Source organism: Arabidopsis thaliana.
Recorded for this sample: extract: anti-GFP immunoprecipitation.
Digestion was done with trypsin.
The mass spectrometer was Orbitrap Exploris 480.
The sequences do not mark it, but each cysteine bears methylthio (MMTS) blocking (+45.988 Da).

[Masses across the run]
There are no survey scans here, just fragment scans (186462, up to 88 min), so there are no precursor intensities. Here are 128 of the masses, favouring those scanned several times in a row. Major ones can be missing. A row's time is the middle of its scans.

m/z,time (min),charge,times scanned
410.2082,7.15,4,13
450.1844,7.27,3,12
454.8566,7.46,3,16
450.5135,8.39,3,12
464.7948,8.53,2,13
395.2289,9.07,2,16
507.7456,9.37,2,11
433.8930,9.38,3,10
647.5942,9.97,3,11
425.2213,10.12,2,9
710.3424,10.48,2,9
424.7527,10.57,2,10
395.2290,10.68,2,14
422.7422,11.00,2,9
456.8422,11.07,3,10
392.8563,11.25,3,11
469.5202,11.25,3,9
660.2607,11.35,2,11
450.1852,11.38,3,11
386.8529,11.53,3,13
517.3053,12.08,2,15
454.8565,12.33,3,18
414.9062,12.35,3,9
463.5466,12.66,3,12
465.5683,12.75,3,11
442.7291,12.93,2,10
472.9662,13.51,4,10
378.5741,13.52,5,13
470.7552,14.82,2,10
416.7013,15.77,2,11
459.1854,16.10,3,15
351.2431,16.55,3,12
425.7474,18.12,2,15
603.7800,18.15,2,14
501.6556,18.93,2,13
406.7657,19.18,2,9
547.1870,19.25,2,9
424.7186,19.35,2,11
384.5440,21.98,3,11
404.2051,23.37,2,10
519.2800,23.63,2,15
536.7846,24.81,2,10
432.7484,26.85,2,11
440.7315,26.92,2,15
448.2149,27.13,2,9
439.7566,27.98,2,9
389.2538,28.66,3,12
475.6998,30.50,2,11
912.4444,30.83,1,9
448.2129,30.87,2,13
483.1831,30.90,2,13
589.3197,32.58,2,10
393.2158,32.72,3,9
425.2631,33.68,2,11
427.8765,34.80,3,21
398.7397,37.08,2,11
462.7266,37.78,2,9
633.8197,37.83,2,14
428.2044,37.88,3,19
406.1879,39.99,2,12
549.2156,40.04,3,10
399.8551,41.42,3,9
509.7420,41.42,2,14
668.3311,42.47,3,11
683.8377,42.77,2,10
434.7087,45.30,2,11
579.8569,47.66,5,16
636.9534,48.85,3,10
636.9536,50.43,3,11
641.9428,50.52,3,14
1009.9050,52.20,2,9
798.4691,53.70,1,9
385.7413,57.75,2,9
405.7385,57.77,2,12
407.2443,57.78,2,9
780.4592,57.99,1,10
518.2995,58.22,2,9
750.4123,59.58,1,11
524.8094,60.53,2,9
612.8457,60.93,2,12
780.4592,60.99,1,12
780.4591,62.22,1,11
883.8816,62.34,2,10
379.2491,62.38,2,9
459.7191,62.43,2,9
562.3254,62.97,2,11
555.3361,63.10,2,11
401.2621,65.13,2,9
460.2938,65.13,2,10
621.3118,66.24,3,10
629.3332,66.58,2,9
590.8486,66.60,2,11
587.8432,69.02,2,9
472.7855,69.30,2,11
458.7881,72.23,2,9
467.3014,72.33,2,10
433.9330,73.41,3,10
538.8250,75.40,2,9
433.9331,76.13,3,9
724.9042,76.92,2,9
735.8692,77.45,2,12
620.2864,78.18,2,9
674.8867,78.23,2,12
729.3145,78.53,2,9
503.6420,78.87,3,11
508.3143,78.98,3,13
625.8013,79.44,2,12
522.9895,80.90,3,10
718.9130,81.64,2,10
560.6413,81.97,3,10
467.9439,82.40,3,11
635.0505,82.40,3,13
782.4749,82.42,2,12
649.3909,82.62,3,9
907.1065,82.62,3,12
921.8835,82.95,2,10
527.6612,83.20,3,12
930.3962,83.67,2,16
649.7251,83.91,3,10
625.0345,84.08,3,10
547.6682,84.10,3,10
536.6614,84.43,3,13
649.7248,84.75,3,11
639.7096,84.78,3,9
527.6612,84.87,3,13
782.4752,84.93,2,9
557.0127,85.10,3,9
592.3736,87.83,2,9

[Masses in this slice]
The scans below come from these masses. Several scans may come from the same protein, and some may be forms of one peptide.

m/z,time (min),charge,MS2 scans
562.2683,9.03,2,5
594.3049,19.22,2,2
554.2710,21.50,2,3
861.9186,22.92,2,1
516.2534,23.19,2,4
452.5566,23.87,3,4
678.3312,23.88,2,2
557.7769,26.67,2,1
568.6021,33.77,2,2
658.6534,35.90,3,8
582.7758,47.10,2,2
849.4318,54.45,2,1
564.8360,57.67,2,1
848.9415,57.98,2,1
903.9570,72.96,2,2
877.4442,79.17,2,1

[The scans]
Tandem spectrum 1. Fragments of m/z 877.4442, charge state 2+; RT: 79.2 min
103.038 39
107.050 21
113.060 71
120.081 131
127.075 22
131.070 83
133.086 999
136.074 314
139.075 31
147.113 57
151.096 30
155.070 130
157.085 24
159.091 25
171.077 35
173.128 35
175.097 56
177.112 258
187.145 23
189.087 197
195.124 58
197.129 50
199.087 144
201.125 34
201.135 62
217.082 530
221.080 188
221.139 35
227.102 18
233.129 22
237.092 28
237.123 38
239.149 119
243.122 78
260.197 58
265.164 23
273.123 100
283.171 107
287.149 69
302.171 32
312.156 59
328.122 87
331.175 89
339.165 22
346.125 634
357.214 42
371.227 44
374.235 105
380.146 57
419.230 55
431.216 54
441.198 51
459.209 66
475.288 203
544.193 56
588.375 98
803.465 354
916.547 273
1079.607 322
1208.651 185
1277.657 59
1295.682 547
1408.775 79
Likeliest peptide: SEEISEYLSQITNLK
Confidence: 0.99
From: COP1-interactive protein 1 (CIP1, F4JZY1)
Peak identities:
y1 147.113
y2 260.197
y4 475.288
y5 588.375
y7 803.465
y8 916.547
y9 1079.607
y10 1208.651
y11 1295.682
y12 1408.775
b2 217.082
b3 346.125
b4 459.209
y3-NH3 357.214
b4-H2O 441.198
a2 189.087
a4 431.216
internal IS-CO 173.128
internal IS 201.125
internal SEY 380.146
immonium Y 136.074

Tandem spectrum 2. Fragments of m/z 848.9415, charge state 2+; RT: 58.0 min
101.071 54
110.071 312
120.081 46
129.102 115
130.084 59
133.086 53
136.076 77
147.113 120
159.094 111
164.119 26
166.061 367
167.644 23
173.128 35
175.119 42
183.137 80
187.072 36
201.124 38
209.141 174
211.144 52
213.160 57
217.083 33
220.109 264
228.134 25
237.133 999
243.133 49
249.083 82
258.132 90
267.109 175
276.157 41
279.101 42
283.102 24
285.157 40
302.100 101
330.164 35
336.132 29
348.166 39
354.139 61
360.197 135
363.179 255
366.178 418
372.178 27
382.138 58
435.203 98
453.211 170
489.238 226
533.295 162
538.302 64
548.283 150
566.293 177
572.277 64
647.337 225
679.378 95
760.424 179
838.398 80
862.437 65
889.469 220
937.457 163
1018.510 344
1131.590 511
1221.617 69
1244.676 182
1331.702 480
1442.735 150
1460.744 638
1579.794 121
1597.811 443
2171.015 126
Likeliest peptide: VHESILEEINGLSEK
Confidence: 0.99
From: COP1-interactive protein 1 (CIP1, F4JZY1)
Peak identities:
y1 147.113
y2 276.157
y5 533.295
y6 647.337
y7 760.424
y8 889.469
y9 1018.510
y10 1131.590
y11 1244.676
y12 1331.702
y13 1460.744
y14 1597.811
b2 237.133
b3 366.178
b4 453.211
b5 566.293
b6 679.378
b8 937.457
b11 1221.617
y1-H2O 129.102
y13-H2O 1442.735
y14-H2O 1579.794
b3-H2O 348.166
b4-H2O 435.203
b5-H2O 548.283
a2 209.141
a5 538.302
internal SI-CO 173.128
internal SI 201.124
internal ES 217.083
internal IN 228.134
internal LE 243.133
internal HE 267.109
internal ING 285.157
internal ESI 330.164
internal HES-H2O 336.132
internal HES 354.139
internal LEE 372.178
immonium H 110.071

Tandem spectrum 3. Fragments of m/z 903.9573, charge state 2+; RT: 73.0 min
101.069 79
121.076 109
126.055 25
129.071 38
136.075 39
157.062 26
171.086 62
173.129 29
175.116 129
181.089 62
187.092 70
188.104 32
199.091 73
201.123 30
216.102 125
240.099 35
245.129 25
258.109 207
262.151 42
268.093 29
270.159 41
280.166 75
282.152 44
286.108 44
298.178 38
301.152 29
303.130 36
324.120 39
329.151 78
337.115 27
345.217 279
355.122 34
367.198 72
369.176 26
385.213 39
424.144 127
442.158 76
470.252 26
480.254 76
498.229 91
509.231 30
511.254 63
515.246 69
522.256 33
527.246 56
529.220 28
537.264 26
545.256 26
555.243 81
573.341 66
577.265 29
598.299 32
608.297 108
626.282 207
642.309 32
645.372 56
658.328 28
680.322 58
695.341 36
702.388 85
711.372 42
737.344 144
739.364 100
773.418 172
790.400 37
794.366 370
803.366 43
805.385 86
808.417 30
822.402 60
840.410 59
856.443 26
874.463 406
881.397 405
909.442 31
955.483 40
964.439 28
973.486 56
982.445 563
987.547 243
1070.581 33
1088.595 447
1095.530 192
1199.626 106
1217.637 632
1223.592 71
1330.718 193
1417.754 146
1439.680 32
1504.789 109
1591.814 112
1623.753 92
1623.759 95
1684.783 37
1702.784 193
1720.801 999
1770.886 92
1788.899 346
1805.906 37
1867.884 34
Likeliest peptide: QSSSSIETLTAEIDGLR
Confidence: 0.99
From: COP1-interactive protein 1 (CIP1, F4JZY1)
Peak identities:
y1 175.116
y5 573.341
y6 702.388
y7 773.418
y8 874.463
y9 987.547
y10 1088.595
y11 1217.637
y12 1330.718
y13 1417.754
y14 1504.789
y15 1591.814
b2 216.102
b3 303.130
y8-H2O 856.443
y10-H2O 1070.581
y11-H2O 1199.626
b3-NH3 286.108
a2 188.104

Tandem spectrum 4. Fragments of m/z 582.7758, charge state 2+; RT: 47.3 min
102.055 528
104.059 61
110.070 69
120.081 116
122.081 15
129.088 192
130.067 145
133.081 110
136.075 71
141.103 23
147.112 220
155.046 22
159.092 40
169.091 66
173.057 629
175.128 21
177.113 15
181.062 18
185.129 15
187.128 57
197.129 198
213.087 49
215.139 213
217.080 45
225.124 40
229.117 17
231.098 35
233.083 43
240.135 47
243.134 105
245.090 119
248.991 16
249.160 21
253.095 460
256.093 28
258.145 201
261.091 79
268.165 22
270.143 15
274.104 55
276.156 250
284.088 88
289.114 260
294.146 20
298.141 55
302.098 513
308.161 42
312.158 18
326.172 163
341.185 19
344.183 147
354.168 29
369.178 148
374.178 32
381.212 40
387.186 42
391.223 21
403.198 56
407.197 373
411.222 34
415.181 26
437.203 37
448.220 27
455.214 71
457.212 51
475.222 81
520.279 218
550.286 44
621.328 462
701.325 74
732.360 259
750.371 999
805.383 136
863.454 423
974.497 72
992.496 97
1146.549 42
Likeliest peptide: GDEIETLMEK
Confidence: 0.99
From: COP1-interactive protein 1 (CIP1, F4JZY1)
Peak identities:
y1 147.112
y2 276.156
y3 407.197
y4 520.279
y5 621.328
y6 750.371
y7 863.454
y8 992.496
b2 173.057
b3 302.098
b4 415.181
y2-H2O 258.145
y6-H2O 732.360
b2-H2O 155.046
b3-H2O 284.088
a3 274.104
a4 387.186
internal TL-H2O 197.129
internal ET-H2O 213.087
internal TL 215.139
internal EI-H2O 225.124
internal ET 231.098
internal EI 243.134
internal ME 261.091
internal IET-H2O 326.172
internal IET 344.183
internal ETLM 475.222
immonium E 102.055

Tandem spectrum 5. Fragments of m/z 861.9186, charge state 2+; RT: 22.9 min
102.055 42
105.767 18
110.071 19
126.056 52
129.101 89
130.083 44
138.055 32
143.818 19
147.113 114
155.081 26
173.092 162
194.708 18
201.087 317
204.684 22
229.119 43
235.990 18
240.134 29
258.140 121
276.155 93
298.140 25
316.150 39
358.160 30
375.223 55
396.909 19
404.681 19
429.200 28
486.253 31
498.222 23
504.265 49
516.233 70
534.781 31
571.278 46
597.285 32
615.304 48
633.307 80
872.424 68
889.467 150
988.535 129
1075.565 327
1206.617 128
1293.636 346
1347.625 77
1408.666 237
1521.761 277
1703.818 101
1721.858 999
Likeliest peptide: AELDSMSVQKEEVEK picked at isotope +1
Confidence: 0.99
From: COP1-interactive protein 1 (CIP1, F4JZY1)
Peak identities:
y1 147.113
y2 276.155
y3 375.223
y4 504.265
y5 633.307
y7 889.467
y8 988.535
y9 1075.565
y10 1206.617
y11 1293.636
y12 1408.666
y13 1521.761
b2 201.087
b4 429.200
b5 516.233
b12 1347.625
y1-H2O 129.101
y2-H2O 258.140
y4-H2O 486.253
y5-H2O 615.304
y7-NH3 872.424
b5-H2O 498.222
a2 173.092
internal LD 229.119
internal LDS-H2O 298.140
internal LDS 316.150
internal ELD 358.160
immonium E 102.055

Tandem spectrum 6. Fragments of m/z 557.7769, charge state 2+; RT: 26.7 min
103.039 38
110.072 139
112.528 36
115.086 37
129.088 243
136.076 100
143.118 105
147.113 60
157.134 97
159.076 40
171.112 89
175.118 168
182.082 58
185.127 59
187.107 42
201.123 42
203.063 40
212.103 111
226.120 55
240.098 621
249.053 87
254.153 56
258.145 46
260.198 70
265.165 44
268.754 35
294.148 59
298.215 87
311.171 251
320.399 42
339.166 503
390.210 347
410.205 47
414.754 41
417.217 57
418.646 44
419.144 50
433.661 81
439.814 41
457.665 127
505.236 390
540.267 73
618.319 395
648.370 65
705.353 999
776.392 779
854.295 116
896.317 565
Likeliest peptide: (-17.03)-QQVASLDSQR
Confidence: 0.99
From: COP1-interactive protein 1 (CIP1, F4JZY1)
Peak identities:
y1 175.118
y3 390.210
y4 505.236
y5 618.319
y6 705.353
y7 776.392
b2 240.098
b3 339.166
b4 410.205
a2 212.103
a3 311.171
internal VA-CO 143.118
internal AS 159.076
internal VA 171.112
internal SL 201.123
internal VAS 258.145

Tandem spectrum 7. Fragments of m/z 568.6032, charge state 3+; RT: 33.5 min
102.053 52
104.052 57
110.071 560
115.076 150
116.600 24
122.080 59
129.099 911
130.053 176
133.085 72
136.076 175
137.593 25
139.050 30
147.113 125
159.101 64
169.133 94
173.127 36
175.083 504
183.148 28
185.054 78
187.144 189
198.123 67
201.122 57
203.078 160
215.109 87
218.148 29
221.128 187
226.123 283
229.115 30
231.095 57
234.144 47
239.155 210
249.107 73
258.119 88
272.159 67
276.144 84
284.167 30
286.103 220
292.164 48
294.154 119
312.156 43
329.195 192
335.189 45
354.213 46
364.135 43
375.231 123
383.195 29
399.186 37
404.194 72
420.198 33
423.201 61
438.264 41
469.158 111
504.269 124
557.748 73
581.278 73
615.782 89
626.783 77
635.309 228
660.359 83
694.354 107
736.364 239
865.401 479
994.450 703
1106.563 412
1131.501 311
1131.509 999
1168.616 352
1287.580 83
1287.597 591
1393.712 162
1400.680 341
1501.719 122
Likeliest peptide: DSTIGVHEETMESLR
Confidence: 0.99
From: COP1-interactive protein 1 (CIP1, F4JZY1)
Peak identities:
y3 375.231
y4 504.269
y5 635.309
y6 736.364
y7 865.401
y8 994.450
y9 1131.509
y10++ 615.782
y11 1287.597
y12 1400.680
y13 1501.719
b8++ 420.198
y9-NH3++ 557.748
b2-H2O 185.054
b3-H2O 286.103
b4-H2O 399.186
internal SL-CO 173.127
internal SL 201.122
internal ET 231.095
internal TIG 272.159
internal GVH 294.154
immonium E 102.053
immonium M 104.052
immonium H 110.071

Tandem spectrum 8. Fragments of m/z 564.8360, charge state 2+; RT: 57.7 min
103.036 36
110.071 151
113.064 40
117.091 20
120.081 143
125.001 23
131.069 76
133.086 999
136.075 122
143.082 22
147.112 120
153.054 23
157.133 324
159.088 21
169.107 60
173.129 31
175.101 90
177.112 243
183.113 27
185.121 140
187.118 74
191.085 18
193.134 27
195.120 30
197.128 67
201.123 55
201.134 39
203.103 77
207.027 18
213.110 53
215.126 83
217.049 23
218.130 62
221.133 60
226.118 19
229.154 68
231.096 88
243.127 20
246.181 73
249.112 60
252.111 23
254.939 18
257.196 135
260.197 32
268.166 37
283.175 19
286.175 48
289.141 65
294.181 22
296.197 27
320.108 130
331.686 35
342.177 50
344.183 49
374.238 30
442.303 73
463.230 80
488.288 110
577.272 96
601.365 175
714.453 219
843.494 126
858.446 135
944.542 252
Likeliest peptide: ALTELINNLK
Confidence: 0.99
From: COP1-interactive protein 1 (CIP1, F4JZY1)
Peak identities:
y1 147.112
y2 260.197
y3 374.238
y4 488.288
y5 601.365
y6 714.453
y7 843.494
y8 944.542
b3 286.175
b3-H2O 268.166
a2 157.133
internal INN 342.177
internal LTE 344.183

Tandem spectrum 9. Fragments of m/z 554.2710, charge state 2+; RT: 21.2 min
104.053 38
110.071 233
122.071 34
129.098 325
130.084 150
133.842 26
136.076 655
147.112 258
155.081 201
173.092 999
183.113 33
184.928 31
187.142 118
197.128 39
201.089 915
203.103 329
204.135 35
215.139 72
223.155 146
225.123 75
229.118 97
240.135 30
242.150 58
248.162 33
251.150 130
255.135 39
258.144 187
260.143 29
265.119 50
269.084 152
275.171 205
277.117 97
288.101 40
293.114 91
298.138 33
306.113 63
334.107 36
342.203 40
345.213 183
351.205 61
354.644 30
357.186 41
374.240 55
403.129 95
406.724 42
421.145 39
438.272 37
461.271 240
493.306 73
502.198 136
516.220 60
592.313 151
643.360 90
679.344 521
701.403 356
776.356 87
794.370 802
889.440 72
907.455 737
Likeliest peptide: AELDSMSVQK
Confidence: 0.99
From: COP1-interactive protein 1 (CIP1, F4JZY1)
Peak identities:
y1 147.112
y2 275.171
y3 374.240
y4 461.271
y5 592.313
y6 679.344
y7 794.370
y8 907.455
b2 201.089
y1-NH3 130.084
y2-NH3 258.144
y7-H2O 776.356
y8-H2O 889.440
a2 173.092
internal LD 229.118
internal SMS-H2O 288.101
internal SMS 306.113
internal DSM 334.107
immonium M 104.053

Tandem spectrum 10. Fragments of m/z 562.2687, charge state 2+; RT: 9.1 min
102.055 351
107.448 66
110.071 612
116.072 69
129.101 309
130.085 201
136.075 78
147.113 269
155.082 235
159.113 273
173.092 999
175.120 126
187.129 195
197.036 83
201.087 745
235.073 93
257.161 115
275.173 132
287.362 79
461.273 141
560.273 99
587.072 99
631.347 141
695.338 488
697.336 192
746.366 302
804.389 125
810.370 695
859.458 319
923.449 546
Compared with scan 9, the neutral mass is about 16.00 Da heavier. Shared peaks include that scan's b2, y1, y2 and y4. Shifted by that mass: scan 9's y6 to 695.338, y7 to 810.370, y8 to 923.449.
Likeliest peptide: AELDSM(+15.99)SVQK
Confidence: 0.99
From: COP1-interactive protein 1 (CIP1, F4JZY1)
Peak identities:
y1 147.113
y2 275.173
y4 461.273
y6 695.338
y7 810.370
y8 923.449
b2 201.087
y1-H2O 129.101
y1-NH3 130.085
y2-H2O 257.161
y6-CH4SO 631.347
y7-CH4SO 746.366
y8-CH4SO 859.458
a2 173.092
internal SM(+15.99) 235.073
immonium E 102.055

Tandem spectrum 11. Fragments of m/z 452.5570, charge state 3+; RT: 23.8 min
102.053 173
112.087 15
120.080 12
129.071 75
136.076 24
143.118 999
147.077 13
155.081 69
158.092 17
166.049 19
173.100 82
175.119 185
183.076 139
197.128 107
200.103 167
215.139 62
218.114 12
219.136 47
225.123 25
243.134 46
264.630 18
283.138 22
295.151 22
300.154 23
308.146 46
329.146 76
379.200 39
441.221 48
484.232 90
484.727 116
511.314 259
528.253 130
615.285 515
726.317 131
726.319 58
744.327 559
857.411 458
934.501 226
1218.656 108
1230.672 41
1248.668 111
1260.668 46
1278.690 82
Likeliest peptide: GLEAQLESSEHR
Confidence: 0.99
From: COP1-interactive protein 1 (CIP1, F4JZY1)
Peak identities:
y1 175.119
y3 441.221
y4 528.253
y4++ 264.630
y5 615.285
y5++ 308.146
y6 744.327
y7 857.411
b3 300.154
y1-NH3 158.092
y2-NH3 295.151
y6-H2O 726.317
y8-H2O++ 484.232
y8-NH3++ 484.727
a2 143.118
internal AQ 200.103
internal LE-CO 215.139
internal LE-H2O 225.123
internal LE 243.134
internal EAQ 329.146
immonium E 102.053
immonium R-NH3 112.087

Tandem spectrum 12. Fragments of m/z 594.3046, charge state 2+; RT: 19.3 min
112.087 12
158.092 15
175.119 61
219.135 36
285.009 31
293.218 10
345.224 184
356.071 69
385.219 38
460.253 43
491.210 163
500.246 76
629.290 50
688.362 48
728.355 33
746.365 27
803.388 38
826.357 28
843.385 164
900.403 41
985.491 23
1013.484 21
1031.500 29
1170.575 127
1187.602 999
Likeliest peptide: RLDDEVN(+0.98)GLR
Confidence: 0.99
From: COP1-interactive protein 1 (CIP1, F4JZY1)
Peak identities:
y1 175.119
y3 345.224
y4 460.253
y6 688.362
y7 803.388
y9 1031.500
b3 385.219
b4 500.246
b5 629.290
b6 728.355
b7 843.385
b8 900.403
b9 1013.484
y1-NH3 158.092
b7-NH3 826.357
a9 985.491
parent 1187.602
immonium R-NH3 112.087

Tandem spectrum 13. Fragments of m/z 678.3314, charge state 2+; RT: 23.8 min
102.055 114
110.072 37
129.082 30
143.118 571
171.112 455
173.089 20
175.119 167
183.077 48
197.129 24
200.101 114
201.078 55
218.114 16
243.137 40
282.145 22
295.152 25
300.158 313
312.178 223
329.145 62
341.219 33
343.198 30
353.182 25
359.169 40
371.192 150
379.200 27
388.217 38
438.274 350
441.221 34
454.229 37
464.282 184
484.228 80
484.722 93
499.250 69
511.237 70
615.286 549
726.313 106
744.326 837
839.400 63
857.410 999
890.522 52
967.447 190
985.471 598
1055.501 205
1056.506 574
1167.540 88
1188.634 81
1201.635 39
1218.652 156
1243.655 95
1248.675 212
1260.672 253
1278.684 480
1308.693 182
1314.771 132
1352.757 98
Same neutral mass as scan 11, in a different charge state and at about the same time. Recurring here: scan 11's b3, y1, y3, y5, y6 and y7.
Likeliest peptide: GLEAQLESSEHR
Confidence: 0.99
From: COP1-interactive protein 1 (CIP1, F4JZY1)
Peak identities:
y1 175.119
y2 312.178
y3 441.221
y5 615.286
y6 744.326
y7 857.410
y8 985.471
y9 1056.506
b2 171.112
b3 300.158
b4 371.192
b5 499.250
y2-NH3 295.152
y6-H2O 726.313
y7-H2O 839.400
y8-H2O++ 484.228
y8-NH3++ 484.722
y10-H2O 1167.540
b3-H2O 282.145
b4-H2O 353.182
a2 143.118
a4 343.198
internal AQ 200.101
internal EAQ 329.145
immonium E 102.055
immonium H 110.072

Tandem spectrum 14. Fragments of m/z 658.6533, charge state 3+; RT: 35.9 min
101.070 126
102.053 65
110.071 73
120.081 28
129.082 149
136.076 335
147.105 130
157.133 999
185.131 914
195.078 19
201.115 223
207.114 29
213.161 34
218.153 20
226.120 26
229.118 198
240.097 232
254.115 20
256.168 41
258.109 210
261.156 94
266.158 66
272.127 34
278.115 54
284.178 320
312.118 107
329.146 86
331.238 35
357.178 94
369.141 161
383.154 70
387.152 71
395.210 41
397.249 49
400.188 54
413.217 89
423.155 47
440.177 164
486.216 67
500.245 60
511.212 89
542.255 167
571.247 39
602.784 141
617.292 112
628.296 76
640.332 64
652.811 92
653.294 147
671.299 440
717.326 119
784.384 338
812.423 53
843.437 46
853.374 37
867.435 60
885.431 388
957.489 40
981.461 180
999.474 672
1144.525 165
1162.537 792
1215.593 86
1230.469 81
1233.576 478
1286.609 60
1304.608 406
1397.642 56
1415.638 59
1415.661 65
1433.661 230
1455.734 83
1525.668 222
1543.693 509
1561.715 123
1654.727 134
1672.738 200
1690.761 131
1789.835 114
Likeliest peptide: ALVEQEAAYNTLEEEHK
Confidence: 0.99
From: COP1-interactive protein 1 (CIP1, F4JZY1)
Peak identities:
y3 413.217
y3++ 207.114
y4 542.255
y5 671.299
y6 784.384
y7 885.431
y8 999.474
y8++ 500.245
y9 1162.537
y10 1233.576
y10++ 617.292
y11 1304.608
y11++ 652.811
y12 1433.661
y12++ 717.326
y15 1789.835
b2 185.131
b8 812.423
b14 1561.715
b15 1690.761
y3-H2O 395.210
y5-H2O 653.294
y7-H2O 867.435
y8-H2O 981.461
y9-H2O 1144.525
y12-H2O 1415.638
y13-H2O 1543.693
b12-NH3 1286.609
b13-NH3 1415.661
b15-H2O 1672.738
a2 157.133
internal LV 213.161
internal VE 229.118
internal EQ-H2O 240.097
internal EAA-H2O 254.115
internal EQ 258.109
internal EAA 272.127
internal YN 278.115
internal QEA 329.146
internal VEQ 357.178
internal EQE-H2O 369.141
internal EQE 387.152
internal VEQE 486.216
immonium Q 101.070
immonium H 110.071
immonium Y 136.076

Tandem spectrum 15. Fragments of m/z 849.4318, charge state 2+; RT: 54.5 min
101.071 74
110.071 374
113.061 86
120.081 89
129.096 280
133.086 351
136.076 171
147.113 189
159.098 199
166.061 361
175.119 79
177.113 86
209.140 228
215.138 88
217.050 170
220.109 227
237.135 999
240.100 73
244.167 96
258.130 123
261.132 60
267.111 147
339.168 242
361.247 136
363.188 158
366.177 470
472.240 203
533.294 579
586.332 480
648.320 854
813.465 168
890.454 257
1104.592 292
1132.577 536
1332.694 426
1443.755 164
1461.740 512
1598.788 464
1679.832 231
Compared with scan 2, the neutral mass is about 0.98 Da heavier. Shared peaks include that scan's b2, b3, y1 and y5. Shifted by that mass: scan 2's y6 to 648.320, y8 to 890.454, y10 to 1132.577, y12 to 1332.694, y13 to 1461.740.
Likeliest peptide: VHESILEEIN(+0.98)GLSEK
Confidence: 0.99
From: COP1-interactive protein 1 (CIP1, F4JZY1)
Peak identities:
y1 147.113
y3 363.188
y5 533.294
y6 648.320
y8 890.454
y10 1132.577
y12 1332.694
y13 1461.740
y14 1598.788
b2 237.135
b3 366.177
a2 209.140
internal HE 267.111
immonium H 110.071

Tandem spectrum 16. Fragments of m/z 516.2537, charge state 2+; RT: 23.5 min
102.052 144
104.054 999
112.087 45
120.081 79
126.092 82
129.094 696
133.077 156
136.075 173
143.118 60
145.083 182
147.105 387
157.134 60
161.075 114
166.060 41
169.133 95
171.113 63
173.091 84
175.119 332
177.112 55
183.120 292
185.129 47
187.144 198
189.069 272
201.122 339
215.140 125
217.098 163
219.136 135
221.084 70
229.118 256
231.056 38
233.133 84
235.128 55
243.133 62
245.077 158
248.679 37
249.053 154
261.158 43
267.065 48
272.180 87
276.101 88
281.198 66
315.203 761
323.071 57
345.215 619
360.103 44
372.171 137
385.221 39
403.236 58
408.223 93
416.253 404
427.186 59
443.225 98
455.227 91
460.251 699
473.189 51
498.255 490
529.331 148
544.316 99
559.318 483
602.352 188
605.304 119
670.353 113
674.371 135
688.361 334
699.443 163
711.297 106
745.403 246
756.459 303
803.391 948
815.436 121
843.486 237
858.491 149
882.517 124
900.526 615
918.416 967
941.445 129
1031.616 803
Relative to scan 12, the neutral mass is about 156.10 Da lighter. Shared peaks include scan 12's y1, y4, y6 and y7. Moved by the same mass: that scan's b3 to 229.118 (b2 here), b5 to 473.189 (b4 here).
Likeliest peptide: LDDEVN(+0.98)GLR
Confidence: 0.85
From: COP1-interactive protein 1 (CIP1, F4JZY1)
Peak identities:
y1 175.119
y4 460.251
y5 559.318
y6 688.361
y7 803.391
y8 918.416
b2 229.118
b4 473.189
y4-NH3 443.225
y6-H2O 670.353
a2 201.122
internal DDE 360.103
immonium R-NH3 112.087

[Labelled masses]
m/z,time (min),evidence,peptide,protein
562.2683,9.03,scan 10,AELDSM(+15.99)SVQK,CIP1
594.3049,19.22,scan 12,RLDDEVN(+0.98)GLR,CIP1
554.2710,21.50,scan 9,AELDSMSVQK,CIP1
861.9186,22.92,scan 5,AELDSMSVQKEEVEK picked at isotope +1,CIP1
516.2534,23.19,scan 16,LDDEVN(+0.98)GLR,CIP1
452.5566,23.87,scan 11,GLEAQLESSEHR,CIP1
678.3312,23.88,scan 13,GLEAQLESSEHR,CIP1
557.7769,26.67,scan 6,(-17.03)-QQVASLDSQR,CIP1
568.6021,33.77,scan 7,DSTIGVHEETMESLR,CIP1
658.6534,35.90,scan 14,ALVEQEAAYNTLEEEHK,CIP1
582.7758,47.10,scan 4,GDEIETLMEK,CIP1
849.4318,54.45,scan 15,VHESILEEIN(+0.98)GLSEK,CIP1
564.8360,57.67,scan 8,ALTELINNLK,CIP1
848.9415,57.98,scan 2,VHESILEEINGLSEK,CIP1
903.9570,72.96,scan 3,QSSSSIETLTAEIDGLR,CIP1
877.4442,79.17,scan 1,SEEISEYLSQITNLK,CIP1

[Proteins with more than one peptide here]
- Scans 1, 2, 3, 4, 5, 6, 7, 8, 9, 10, 11, 12, 13, 14, 15 and 16: 13 peptides of COP1-interactive protein 1 (CIP1, F4JZY1). These scans cover residues 946-957, 1104-1135, 1150-1169, 1180-1194, 1203-1217, 1262-1271, 1308-1324, 1362-1376 and 1383-1392 of its 1586 residues.